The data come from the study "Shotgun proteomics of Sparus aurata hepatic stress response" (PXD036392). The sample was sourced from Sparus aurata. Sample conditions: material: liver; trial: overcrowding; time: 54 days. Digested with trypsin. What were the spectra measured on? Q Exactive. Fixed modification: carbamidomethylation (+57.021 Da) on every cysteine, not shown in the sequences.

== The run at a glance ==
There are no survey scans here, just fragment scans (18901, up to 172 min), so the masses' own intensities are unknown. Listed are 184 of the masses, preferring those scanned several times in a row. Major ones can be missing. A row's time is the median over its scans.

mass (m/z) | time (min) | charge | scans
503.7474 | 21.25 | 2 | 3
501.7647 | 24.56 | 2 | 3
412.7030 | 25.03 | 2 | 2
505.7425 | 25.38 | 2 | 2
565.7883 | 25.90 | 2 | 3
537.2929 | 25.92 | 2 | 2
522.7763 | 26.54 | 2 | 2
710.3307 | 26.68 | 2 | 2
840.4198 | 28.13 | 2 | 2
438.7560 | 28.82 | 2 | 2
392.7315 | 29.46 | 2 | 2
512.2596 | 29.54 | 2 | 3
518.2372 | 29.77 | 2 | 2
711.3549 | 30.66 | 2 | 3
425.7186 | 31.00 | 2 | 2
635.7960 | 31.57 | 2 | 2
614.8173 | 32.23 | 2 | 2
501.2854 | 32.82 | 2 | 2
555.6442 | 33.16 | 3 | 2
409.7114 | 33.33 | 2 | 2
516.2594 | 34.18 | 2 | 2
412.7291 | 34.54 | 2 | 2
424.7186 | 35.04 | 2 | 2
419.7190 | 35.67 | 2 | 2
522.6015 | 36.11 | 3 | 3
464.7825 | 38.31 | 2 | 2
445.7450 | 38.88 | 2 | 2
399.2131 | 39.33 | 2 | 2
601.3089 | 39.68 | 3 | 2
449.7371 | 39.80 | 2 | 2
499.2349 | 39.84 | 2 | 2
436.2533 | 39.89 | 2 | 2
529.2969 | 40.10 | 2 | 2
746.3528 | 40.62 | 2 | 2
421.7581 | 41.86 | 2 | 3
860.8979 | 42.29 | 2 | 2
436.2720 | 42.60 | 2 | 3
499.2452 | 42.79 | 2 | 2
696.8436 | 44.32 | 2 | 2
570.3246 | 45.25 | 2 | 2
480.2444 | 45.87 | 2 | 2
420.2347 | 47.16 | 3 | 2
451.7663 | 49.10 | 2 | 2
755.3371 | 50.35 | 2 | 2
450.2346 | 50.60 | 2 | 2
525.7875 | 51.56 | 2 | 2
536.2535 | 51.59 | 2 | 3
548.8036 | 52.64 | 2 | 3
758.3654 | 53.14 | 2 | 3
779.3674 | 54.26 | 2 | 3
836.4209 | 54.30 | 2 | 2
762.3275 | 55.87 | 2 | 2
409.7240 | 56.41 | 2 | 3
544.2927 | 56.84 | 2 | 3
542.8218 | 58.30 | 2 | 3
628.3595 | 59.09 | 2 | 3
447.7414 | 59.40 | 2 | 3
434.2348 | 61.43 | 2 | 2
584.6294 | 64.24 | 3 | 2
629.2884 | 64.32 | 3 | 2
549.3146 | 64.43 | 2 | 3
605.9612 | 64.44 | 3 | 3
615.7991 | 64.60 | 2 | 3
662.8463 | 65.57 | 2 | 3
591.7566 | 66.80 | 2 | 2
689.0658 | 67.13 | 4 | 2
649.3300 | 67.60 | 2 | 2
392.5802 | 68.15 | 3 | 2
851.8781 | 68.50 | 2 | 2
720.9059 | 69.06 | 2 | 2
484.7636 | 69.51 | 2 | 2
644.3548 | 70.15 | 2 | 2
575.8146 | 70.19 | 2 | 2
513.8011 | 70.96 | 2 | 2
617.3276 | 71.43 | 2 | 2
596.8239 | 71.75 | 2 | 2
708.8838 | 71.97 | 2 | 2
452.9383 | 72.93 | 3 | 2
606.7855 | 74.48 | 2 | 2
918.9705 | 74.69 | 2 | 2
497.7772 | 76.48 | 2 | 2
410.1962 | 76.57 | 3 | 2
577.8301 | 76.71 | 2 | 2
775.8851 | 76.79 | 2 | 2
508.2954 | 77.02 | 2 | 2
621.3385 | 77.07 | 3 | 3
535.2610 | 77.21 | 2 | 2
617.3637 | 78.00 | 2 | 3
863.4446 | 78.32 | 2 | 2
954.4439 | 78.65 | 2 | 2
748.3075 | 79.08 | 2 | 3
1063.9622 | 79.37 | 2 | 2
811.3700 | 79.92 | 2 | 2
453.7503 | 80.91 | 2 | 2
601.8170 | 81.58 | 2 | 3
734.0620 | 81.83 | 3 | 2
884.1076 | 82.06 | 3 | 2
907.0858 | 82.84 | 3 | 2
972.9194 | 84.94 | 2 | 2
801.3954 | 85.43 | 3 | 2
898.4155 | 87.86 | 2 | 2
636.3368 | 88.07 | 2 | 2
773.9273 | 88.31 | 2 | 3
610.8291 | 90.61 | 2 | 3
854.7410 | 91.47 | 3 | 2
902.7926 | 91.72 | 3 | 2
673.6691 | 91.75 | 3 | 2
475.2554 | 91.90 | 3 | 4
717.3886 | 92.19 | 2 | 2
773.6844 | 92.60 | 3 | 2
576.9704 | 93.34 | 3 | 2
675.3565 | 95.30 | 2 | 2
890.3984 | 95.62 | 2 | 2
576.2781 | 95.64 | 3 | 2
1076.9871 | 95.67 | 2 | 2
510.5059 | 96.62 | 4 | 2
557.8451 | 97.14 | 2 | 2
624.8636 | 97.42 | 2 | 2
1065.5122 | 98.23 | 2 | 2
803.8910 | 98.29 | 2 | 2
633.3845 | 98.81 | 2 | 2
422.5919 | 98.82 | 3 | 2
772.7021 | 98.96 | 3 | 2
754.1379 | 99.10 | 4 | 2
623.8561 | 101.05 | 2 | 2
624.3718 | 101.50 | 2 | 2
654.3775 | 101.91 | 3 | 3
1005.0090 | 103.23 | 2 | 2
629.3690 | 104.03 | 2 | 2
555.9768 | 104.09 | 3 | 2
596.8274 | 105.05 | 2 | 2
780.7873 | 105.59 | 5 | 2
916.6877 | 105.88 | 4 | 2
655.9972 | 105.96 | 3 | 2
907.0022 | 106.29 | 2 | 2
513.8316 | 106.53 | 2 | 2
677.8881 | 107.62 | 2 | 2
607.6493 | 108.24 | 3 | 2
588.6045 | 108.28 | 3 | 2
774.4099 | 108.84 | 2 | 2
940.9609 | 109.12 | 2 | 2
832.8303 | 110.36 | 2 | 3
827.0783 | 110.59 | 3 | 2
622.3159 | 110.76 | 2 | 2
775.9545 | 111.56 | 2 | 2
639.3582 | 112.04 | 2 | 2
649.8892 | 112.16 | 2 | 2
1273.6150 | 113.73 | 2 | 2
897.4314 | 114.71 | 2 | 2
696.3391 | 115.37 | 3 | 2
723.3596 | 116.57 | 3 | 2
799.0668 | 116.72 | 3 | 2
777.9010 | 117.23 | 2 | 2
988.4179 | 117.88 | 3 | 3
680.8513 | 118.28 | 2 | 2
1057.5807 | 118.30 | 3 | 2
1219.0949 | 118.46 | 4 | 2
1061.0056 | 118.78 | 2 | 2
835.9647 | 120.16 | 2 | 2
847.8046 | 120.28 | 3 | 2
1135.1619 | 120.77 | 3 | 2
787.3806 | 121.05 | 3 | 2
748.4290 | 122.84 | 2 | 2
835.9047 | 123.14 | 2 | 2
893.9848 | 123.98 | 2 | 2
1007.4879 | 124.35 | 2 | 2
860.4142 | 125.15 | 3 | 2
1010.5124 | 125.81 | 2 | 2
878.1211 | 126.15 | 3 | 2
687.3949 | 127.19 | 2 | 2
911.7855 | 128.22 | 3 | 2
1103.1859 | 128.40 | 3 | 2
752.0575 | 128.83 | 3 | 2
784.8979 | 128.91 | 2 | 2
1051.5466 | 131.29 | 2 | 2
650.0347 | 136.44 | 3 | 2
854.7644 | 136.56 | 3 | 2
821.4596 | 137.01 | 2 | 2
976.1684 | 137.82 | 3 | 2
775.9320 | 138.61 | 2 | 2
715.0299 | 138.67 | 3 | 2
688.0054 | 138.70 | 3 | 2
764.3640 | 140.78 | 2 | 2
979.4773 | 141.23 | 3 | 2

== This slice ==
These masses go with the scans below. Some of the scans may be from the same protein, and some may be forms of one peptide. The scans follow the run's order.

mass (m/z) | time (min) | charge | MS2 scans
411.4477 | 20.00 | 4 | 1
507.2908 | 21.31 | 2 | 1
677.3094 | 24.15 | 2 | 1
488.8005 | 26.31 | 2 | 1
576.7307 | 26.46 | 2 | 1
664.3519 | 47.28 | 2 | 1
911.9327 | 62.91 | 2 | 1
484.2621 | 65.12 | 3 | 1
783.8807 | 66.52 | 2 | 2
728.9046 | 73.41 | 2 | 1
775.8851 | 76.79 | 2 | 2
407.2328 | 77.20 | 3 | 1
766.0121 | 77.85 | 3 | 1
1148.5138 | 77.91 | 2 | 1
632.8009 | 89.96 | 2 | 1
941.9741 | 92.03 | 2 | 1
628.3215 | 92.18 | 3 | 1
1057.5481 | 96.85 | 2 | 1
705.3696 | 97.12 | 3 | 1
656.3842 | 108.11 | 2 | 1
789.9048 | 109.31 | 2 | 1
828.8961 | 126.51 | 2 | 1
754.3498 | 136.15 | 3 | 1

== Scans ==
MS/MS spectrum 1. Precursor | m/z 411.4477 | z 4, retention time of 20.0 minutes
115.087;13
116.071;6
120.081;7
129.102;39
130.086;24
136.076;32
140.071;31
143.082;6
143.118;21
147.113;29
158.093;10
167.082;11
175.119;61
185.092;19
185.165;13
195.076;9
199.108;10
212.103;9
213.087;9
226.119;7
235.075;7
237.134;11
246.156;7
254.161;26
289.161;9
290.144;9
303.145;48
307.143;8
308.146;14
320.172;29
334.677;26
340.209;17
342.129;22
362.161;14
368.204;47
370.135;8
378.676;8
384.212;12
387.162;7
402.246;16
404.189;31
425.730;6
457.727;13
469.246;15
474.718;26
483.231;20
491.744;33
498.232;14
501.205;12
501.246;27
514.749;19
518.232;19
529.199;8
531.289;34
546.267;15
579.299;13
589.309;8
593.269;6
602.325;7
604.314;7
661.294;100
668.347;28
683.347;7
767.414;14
Peptide call: YRPEDPRNPNNDR (firm)
Source protein: Transketolase (TKT, A0A671VZ43)
What each peak is: 136.076 is Y immonium, 158.093 is y1-17, 175.119 is y1, 290.144 is y2, 303.145 is b2-17, 308.146 is y5^2, 320.172 is b2, 342.129 is PED internal, 368.204 is PRN internal, 387.162 is y3-17, 404.189 is y3, 457.727 is b7^2, 483.231 is y8-17^2, 491.744 is y8^2, 498.232 is RPED internal, 501.205 is y4-17, 514.749 is b8^2, 518.232 is y4, 546.267 is b4, 579.299 is PRNPN internal, 661.294 is b5

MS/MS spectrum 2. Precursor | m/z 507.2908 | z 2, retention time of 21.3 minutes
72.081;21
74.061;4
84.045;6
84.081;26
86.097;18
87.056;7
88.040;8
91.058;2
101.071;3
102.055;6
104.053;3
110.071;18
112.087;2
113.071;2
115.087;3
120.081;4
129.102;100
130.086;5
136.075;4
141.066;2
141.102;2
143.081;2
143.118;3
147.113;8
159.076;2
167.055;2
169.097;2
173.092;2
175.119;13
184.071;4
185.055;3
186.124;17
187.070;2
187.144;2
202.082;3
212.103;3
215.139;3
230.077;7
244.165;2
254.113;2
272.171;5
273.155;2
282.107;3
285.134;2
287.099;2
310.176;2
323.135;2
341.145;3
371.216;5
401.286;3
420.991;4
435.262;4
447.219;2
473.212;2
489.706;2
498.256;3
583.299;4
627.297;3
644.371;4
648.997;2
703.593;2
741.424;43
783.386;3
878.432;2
Peptide call: SGKPNELLR (firm)
Source protein: Transketolase (TKT, A0A671VZ43)
What each peak is: 84.045 is E-18 immonium, 84.081 is K-17 immonium, 86.097 is L/I immonium, 87.056 is N immonium, 102.055 is E immonium, 112.087 is R-17 immonium, 175.119 is y1, 273.155 is b3, 323.135 is PNE-18 internal, 341.145 is PNE internal, 371.216 is y6^2, 401.286 is y3, 435.262 is y7^2, 644.371 is y5, 741.424 is y6

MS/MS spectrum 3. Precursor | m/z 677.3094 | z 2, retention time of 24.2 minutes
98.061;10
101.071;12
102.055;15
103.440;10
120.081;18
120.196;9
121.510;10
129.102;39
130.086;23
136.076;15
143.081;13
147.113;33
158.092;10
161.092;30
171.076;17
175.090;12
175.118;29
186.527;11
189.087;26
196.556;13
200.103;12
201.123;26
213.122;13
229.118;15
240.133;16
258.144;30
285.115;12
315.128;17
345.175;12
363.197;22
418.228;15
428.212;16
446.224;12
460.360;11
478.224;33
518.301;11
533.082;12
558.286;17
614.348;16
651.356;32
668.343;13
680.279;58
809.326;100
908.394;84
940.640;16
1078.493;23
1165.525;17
Peptide call: TSSGLVESDDTSR (firm)
Source protein: C3/C5 convertase (LOC115594248, A0A671VIF6)
What each peak is: 102.055 is E immonium, 158.092 is y1-17, 161.092 is a2, 171.076 is b2-18, 175.118 is y1, 189.087 is b2, 201.123 is VE-28 internal, 229.118 is VE internal, 240.133 is SGL-18 internal, 258.144 is SGL internal, 315.128 is b4-18, 345.175 is SSGL internal, 363.197 is y3, 418.228 is a5, 428.212 is b5-18, 446.224 is b5, 478.224 is y4, 680.279 is y6, 809.326 is y7, 908.394 is y8, 1078.493 is y10, 1165.525 is y11

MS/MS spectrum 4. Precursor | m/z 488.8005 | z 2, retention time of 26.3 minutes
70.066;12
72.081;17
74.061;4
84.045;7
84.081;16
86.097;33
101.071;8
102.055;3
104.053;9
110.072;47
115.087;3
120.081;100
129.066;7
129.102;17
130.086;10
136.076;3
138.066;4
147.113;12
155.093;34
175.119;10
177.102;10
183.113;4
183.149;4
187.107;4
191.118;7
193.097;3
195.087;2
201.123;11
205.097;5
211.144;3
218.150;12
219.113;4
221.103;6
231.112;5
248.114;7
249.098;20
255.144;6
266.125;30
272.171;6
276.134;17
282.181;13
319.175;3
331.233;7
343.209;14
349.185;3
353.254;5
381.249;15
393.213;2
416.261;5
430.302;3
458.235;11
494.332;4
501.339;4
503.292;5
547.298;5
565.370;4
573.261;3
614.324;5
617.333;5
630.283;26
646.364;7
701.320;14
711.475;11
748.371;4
Peptide call: HQPLAVIAK (firm)
Source protein: Transketolase (TKT, A0A671VZ43)
What each peak is: 70.066 is P immonium, 72.081 is V immonium, 84.045 is Q-17 immonium, 84.081 is K-17 immonium, 86.097 is L/I immonium, 101.071 is Q immonium, 110.072 is H immonium, 129.102 is y1-18, 130.086 is y1-17, 147.113 is y1, 201.123 is y2-17, 218.150 is y2, 248.114 is b2-18, 249.098 is b2-17, 266.125 is b2, 282.181 is PLA internal, 331.233 is y3, 381.249 is PLAV internal, 430.302 is y4, 494.332 is PLAVI internal, 501.339 is y5, 547.298 is b5, 565.370 is PLAVIA internal, 646.364 is b6, 711.475 is y7

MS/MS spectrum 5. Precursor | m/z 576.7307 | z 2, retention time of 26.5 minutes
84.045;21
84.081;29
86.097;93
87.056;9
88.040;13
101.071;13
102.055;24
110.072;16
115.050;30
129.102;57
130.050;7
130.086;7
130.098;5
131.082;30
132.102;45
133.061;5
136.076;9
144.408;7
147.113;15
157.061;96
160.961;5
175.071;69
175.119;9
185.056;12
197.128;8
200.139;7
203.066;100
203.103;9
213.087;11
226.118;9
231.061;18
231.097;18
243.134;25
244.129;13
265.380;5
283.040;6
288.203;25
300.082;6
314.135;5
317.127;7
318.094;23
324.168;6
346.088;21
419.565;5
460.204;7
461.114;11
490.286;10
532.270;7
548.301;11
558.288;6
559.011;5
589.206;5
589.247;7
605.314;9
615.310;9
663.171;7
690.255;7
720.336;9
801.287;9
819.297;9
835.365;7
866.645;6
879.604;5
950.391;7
Peptide call: SDDDDDKTEL (firm)
Source protein: Protein disulfide-isomerase (PDIA3, A0A671XUZ4)
What each peak is: 84.045 is E-18 immonium, 84.081 is K-17 immonium, 86.097 is L/I immonium, 88.040 is D immonium, 102.055 is E immonium, 132.102 is y1, 175.071 is a2, 185.056 is b2-18, 203.066 is b2, 243.134 is y2-18, 300.082 is b3-18, 318.094 is b3, 346.088 is DDD internal, 460.204 is DDKT internal, 461.114 is DDDD internal, 490.286 is y4, 605.314 is y5, 663.171 is b6, 720.336 is y6, 835.365 is y7, 950.391 is y8

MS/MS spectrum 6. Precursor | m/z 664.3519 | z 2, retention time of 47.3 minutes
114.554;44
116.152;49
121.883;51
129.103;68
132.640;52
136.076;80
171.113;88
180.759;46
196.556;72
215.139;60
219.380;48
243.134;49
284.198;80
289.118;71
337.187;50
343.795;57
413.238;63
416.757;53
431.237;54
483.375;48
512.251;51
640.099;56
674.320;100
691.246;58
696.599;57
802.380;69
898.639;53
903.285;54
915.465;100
Peptide call: AVLEIQNEGAAGR (firm)
Source protein: Lipase maturation factor (LMF1, A0A023I9D4)
What each peak is: 171.113 is b2, 284.198 is b3, 413.238 is b4, 431.237 is y5, 674.320 is y7, 802.380 is y8, 915.465 is y9

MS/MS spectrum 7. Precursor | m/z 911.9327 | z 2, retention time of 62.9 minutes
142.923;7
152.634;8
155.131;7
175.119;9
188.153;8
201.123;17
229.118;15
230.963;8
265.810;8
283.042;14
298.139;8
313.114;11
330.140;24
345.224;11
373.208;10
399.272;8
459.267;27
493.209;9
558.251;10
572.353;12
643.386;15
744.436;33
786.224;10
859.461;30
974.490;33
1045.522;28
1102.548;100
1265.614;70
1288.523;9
Peptide call: VESNQYGADDTALNGIR (firm)
Source protein: Vitelline membrane outer layer 1 homolog (VMO1, A0A671WFK5)
What each peak is: 175.119 is y1, 201.123 is a2, 229.118 is b2, 298.139 is b3-18, 330.140 is SNQ internal, 345.224 is y3, 459.267 is y4, 558.251 is b5, 572.353 is y5, 643.386 is y6, 744.436 is y7, 859.461 is y8, 974.490 is y9, 1045.522 is y10, 1102.548 is y11, 1265.614 is y12

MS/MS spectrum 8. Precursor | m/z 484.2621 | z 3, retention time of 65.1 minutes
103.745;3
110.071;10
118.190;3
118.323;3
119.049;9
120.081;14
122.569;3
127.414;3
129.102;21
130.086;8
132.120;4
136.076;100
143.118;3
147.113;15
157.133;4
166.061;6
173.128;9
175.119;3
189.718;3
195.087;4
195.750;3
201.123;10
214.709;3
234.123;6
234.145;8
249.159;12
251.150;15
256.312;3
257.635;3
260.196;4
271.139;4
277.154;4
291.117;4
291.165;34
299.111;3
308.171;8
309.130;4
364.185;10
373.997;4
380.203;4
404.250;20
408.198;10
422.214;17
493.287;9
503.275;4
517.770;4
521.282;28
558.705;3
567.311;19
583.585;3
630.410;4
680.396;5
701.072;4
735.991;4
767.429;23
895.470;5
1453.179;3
Peptide call: IHGNVYSLYIGSK (firm)
Source protein: Cytochrome P450 2F2-like (LOC115585903, A0A671VJE1)
What each peak is: 110.071 is H immonium, 129.102 is y1-18, 130.086 is y1-17, 136.076 is Y immonium, 147.113 is y1, 173.128 is SL-28 internal, 195.087 is HG internal, 201.123 is SL internal, 234.145 is y2, 249.159 is LY-28 internal, 251.150 is b2, 271.139 is GNV internal, 277.154 is LY internal, 291.165 is y3, 308.171 is b3, 309.130 is HGN internal, 364.185 is YSL internal, 404.250 is y4, 408.198 is HGNV internal, 422.214 is b4, 493.287 is a5, 503.275 is b5-18, 521.282 is b5, 567.311 is y5, 680.396 is y6, 767.429 is y7

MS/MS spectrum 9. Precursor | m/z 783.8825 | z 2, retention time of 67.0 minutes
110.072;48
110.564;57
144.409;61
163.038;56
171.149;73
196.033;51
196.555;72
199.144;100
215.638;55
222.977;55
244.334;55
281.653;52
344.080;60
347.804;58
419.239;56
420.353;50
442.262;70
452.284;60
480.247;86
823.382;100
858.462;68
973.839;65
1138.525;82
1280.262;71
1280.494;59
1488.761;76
Peptide call: VVTESEVDDISM[+15.9949]VK (good)
Source protein: L-2-hydroxyglutarate dehydrogenase, mitochondrial (L2HGDH, A0A671X3U8)
What each peak is: 171.149 is a2, 199.144 is b2, 480.247 is y4, 823.382 is y7, 858.462 is y8-64, 1138.525 is y10

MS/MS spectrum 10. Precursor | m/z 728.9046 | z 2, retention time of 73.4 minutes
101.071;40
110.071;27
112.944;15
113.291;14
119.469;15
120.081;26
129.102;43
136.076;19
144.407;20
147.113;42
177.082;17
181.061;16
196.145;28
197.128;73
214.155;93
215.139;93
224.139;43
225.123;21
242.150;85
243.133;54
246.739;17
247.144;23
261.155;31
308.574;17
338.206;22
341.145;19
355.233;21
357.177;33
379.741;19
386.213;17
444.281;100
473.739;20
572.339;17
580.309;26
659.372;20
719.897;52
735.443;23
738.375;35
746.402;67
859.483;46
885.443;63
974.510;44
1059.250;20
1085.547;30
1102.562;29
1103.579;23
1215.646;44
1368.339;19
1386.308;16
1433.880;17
Peptide call: QLIQDISSQPSLK (firm)
Source protein: Indoleamine 2,3-dioxygenase 1 (ido1, A0A671VJC2)
What each peak is: 101.071 is a1, 129.102 is y1-18, 147.113 is y1, 214.155 is a2, 224.139 is b2-18, 225.123 is b2-17, 242.150 is b2, 338.206 is b3-17, 355.233 is b3, 357.177 is IQD internal, 444.281 is y4, 572.339 is y5, 580.309 is b5-18, 659.372 is y6, 719.897 is parent-18^2, 746.402 is y7, 859.483 is y8, 974.510 is y9, 1085.547 is y10-17, 1102.562 is y10, 1215.646 is y11

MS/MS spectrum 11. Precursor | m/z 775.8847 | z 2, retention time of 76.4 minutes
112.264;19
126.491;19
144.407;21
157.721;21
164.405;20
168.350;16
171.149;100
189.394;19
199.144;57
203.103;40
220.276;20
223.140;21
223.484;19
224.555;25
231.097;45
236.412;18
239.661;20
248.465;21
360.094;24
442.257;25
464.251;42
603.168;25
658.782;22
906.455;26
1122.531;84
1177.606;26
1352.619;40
Against scan 9, this peptide measures about 16.00 Da lighter. Recurring here: that scan's b2. Shifted by that mass: scan 9's y4 to 464.251, y10 to 1122.531.
Peptide call: VVTESEVDDISMVK (good)
Source protein: L-2-hydroxyglutarate dehydrogenase, mitochondrial (L2HGDH, A0A671X3U8)
What each peak is: 171.149 is a2, 199.144 is b2, 203.103 is TE-28 internal, 231.097 is TE internal, 464.251 is y4, 906.455 is y8, 1122.531 is y10, 1352.619 is y12

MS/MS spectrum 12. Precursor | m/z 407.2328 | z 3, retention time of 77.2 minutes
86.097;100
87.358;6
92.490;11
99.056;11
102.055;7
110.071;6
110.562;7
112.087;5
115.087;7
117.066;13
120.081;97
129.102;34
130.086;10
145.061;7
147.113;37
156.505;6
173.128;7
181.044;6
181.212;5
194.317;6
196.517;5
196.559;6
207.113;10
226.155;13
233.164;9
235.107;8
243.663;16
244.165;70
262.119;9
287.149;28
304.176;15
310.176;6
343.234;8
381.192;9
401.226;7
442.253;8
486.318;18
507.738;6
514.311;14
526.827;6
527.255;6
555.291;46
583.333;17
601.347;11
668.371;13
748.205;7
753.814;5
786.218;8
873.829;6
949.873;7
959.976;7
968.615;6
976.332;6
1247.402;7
Peptide call: FRPLSFEVPK (firm)
Source protein: GDP-mannose pyrophosphorylase Aa (GMPPA, A0A671XKA4)
What each peak is: 86.097 is L/I immonium, 102.055 is E immonium, 112.087 is R-17 immonium, 120.081 is F immonium, 129.102 is y1-18, 130.086 is y1-17, 147.113 is y1, 207.113 is SF-28 internal, 226.155 is y2-18, 235.107 is SF internal, 244.165 is y2, 287.149 is b2-17, 304.176 is b2, 310.176 is y5^2, 343.234 is y3, 401.226 is b3, 486.318 is a4, 514.311 is b4, 583.333 is b5-18, 601.347 is b5

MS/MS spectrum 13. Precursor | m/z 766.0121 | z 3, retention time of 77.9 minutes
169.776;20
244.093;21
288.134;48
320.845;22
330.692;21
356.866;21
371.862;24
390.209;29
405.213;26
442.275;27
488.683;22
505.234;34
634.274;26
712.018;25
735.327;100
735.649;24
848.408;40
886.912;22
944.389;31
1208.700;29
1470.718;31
Peptide call: ASFVVEDQGEEEQLTEDQSR (good)
Source protein: DDRGK domain-containing protein 1 (DDRGK1, A0A671U8C8)
What each peak is: 244.093 is DQ internal, 288.134 is b3-18, 390.209 is y3, 405.213 is b4, 505.234 is y4, 634.274 is y5, 735.327 is y6, 848.408 is y7

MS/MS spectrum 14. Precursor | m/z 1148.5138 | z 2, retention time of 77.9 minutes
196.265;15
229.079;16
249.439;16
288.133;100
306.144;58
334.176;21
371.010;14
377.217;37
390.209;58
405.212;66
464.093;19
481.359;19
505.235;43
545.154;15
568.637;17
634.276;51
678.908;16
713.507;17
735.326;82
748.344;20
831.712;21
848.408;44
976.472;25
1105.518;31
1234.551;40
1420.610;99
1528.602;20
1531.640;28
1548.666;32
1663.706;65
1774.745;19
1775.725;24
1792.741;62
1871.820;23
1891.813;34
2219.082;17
The same neutral mass as scan 13, at another charge and at about the same time. Recurring here: scan 13's b4, y3, y4, y5, y6 and y7.
Peptide call: ASFVVEDQGEEEQLTEDQSR (firm)
Source protein: DDRGK domain-containing protein 1 (DDRGK1, A0A671U8C8)
What each peak is: 288.133 is b3-18, 306.144 is b3, 334.176 is SFV internal, 377.217 is a4, 390.209 is y3, 405.212 is b4, 505.235 is y4, 634.276 is y5, 735.326 is y6, 748.344 is b7, 848.408 is y7, 976.472 is y8, 1105.518 is y9, 1234.551 is y10, 1420.610 is y12, 1531.640 is y13-17, 1548.666 is y13, 1663.706 is y14, 1774.745 is b16-17, 1775.725 is y15-17, 1792.741 is y15, 1891.813 is y16

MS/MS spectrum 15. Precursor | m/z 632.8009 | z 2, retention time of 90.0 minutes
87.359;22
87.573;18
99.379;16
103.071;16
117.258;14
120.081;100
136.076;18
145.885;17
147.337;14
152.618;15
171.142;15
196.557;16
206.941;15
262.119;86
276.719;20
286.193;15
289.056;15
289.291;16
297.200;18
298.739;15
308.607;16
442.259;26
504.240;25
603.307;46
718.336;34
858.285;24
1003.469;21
Peptide call: QLDFHQFSDK (tentative)
Source protein: Cytochrome P450, family 7, subfamily B, polypeptide 1 (LOC115572702, A0A671TYR5), if the peptide is right
What each peak is: 120.081 is F immonium, 504.240 is b4, 1003.469 is b8

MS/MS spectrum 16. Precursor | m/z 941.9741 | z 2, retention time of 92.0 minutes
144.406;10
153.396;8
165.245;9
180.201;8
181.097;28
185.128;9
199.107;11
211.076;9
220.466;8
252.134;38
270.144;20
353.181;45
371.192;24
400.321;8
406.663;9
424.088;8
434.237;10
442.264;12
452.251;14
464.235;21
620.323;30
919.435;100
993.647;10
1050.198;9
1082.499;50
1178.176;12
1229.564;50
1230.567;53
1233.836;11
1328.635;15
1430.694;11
Peptide call: AIPTATVFYPSDGVSTEK (good)
Source protein: Transketolase (TKT, A0A671VZ43)
What each peak is: 181.097 is PT-18 internal, 185.128 is b2, 199.107 is PT internal, 252.134 is PTA-18 internal, 270.144 is PTA internal, 371.192 is PTAT internal, 464.235 is y4, 620.323 is y6, 919.435 is y9, 1082.499 is y10, 1229.564 is y11, 1230.567 is y11 13C, 1328.635 is y12

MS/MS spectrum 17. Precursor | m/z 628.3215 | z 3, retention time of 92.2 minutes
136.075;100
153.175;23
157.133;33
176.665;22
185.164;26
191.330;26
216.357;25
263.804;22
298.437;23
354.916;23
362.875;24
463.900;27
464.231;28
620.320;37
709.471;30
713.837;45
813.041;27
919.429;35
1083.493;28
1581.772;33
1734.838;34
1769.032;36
The same neutral mass as scan 16, at another charge and at about the same time. The peaks in common include that scan's y4, y6 and y9.
Peptide call: AIPTATVFYPSDGVSTEK (tentative)
Source protein: Transketolase (TKT, A0A671VZ43), if the peptide is right
What each peak is: 136.075 is Y immonium, 157.133 is a2, 464.231 is y4, 620.320 is y6, 919.429 is y9

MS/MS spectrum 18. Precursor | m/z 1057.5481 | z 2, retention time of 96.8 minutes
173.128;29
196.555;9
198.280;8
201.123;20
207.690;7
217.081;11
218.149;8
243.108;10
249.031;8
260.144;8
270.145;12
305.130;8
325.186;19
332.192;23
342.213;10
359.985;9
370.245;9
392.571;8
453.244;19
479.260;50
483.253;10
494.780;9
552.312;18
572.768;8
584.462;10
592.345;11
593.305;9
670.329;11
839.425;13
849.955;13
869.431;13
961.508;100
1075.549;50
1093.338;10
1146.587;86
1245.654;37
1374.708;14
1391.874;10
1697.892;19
Peptide call: no confident match

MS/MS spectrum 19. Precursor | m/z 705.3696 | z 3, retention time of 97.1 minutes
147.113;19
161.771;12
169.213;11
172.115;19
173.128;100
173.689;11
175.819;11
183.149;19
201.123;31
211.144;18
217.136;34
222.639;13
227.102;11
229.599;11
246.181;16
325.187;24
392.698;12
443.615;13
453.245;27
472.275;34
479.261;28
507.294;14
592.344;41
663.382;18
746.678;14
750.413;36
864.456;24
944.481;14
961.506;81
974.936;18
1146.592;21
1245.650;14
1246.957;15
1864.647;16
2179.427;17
Peptide call: TVSEPLNQVANPNSAIFGGAK (firm)
Source protein: Eukaryotic translation initiation factor 4H (EIF4H, A0A671TVN6)
What each peak is: 147.113 is y1, 173.128 is a2, 183.149 is PL-28 internal, 201.123 is b2, 211.144 is PL internal, 227.102 is EP internal, 325.187 is PLN internal, 453.245 is PLNQ internal, 479.261 is y5, 592.344 is y6, 663.382 is y7, 750.413 is y8, 864.456 is y9, 944.481 is y10-17, 961.506 is y10, 1146.592 is y12, 1245.650 is y13

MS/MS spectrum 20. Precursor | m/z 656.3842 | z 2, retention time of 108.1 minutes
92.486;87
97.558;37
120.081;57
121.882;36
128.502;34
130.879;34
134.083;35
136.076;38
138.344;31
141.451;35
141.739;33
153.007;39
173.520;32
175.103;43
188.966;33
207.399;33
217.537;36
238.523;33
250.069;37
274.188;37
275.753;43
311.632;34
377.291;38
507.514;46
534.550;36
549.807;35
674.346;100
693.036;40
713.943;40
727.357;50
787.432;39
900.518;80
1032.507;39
Peptide call: AGLGILLPSTDVR (good)
Source protein: Cytochrome P450, family 7, subfamily B, polypeptide 1 (LOC115572702, A0A671TYR5)
What each peak is: 274.188 is y2, 674.346 is y6, 787.432 is y7, 900.518 is y8

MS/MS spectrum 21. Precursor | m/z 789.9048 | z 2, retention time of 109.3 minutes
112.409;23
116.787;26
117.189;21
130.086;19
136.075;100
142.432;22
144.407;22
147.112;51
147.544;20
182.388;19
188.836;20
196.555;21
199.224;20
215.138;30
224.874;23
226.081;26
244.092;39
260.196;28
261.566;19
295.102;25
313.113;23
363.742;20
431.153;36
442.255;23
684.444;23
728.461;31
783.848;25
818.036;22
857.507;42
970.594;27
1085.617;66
Peptide call: ENSYDLEANLAVLK (firm)
Source protein: Eukaryotic translation initiation factor 3 subunit K (EIF3K, A0A671WES7)
What each peak is: 130.086 is y1-17, 136.075 is Y immonium, 147.112 is y1, 226.081 is b2-18, 244.092 is b2, 260.196 is y2, 313.113 is b3-18, 728.461 is y7, 857.507 is y8, 970.594 is y9, 1085.617 is y10

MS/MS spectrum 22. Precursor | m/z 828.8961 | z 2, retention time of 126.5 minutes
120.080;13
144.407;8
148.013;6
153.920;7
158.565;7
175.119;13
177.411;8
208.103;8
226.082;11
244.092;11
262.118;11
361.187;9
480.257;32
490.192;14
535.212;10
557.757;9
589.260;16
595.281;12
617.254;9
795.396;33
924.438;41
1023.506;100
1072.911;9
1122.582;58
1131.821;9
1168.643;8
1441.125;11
Peptide call: GSENFVVESLDASFR (firm)
Source protein: Translocon-associated protein subunit alpha (SSR1, A0A671XAV7)
What each peak is: 120.080 is F immonium, 175.119 is y1, 226.082 is EN-18 internal, 244.092 is EN internal, 262.118 is NF internal, 361.187 is NFV internal, 480.257 is y4, 535.212 is b5, 595.281 is y5, 617.254 is b6-17, 795.396 is y7, 924.438 is y8, 1023.506 is y9, 1122.582 is y10

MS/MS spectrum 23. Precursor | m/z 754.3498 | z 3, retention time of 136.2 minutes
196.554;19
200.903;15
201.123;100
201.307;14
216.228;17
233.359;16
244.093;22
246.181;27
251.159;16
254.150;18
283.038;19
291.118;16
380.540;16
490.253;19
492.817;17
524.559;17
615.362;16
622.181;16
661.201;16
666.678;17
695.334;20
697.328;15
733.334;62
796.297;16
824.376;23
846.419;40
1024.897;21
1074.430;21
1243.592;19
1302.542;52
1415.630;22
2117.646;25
Peptide call: DITDLHETFDDIINEEDVK (good)
Source protein: a variant or close relative of C3/C5 convertase (LOC115594248, A0A671VIF6)
What each peak is: 201.123 is a2, 244.093 is NE internal, 246.181 is y2, 490.253 is y4, 695.334 is b6, 733.334 is y6, 824.376 is b7, 846.419 is y7, 1302.542 is b11, 1415.630 is b12

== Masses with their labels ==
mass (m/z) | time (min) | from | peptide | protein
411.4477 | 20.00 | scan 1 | YRPEDPRNPNNDR | TKT
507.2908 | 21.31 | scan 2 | SGKPNELLR | TKT
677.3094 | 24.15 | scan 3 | TSSGLVESDDTSR | C3/C5 convertase (A0A671VIF6)
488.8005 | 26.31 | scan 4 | HQPLAVIAK | TKT
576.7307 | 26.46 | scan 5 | SDDDDDKTEL | PDIA3
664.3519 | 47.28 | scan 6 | AVLEIQNEGAAGR | LMF1
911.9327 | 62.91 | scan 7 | VESNQYGADDTALNGIR | VMO1
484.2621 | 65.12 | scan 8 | IHGNVYSLYIGSK | Cytochrome P450 2F2-like (A0A671VJE1)
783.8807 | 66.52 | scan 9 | VVTESEVDDISM[+15.9949]VK | L2HGDH
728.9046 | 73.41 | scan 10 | QLIQDISSQPSLK | ido1
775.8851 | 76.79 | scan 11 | VVTESEVDDISMVK | L2HGDH
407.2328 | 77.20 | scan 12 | FRPLSFEVPK | GMPPA
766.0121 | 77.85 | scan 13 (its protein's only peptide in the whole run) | ASFVVEDQGEEEQLTEDQSR | DDRGK1 (rests on one peptide)
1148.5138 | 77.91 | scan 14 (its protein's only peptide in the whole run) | ASFVVEDQGEEEQLTEDQSR | DDRGK1 (rests on one peptide)
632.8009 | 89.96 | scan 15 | QLDFHQFSDK (uncertain) | Cytochrome P450, family 7, subfamily B, polypeptide 1 (A0A671TYR5), if the peptide is right
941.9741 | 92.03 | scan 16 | AIPTATVFYPSDGVSTEK | TKT
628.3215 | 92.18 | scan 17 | AIPTATVFYPSDGVSTEK (uncertain) | TKT, if the peptide is right
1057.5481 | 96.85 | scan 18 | unassigned | -
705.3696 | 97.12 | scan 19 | TVSEPLNQVANPNSAIFGGAK | EIF4H
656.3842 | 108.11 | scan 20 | AGLGILLPSTDVR | Cytochrome P450, family 7, subfamily B, polypeptide 1 (A0A671TYR5)
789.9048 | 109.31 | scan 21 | ENSYDLEANLAVLK | EIF3K
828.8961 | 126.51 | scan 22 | GSENFVVESLDASFR | SSR1
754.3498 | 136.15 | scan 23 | DITDLHETFDDIINEEDVK | a variant or close relative of C3/C5 convertase (A0A671VIF6)

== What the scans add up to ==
- Scans 1, 2, 4 and 16: 4 peptides of Transketolase (TKT, A0A671VZ43). These scans cover residues 58-70, 233-241, 440-457 and 596-604 of its 628 residues. Scan 17 may belong here too.
- Scans 3 and 23: 2 peptides of C3/C5 convertase (LOC115594248, A0A671VIF6) or of its close relatives.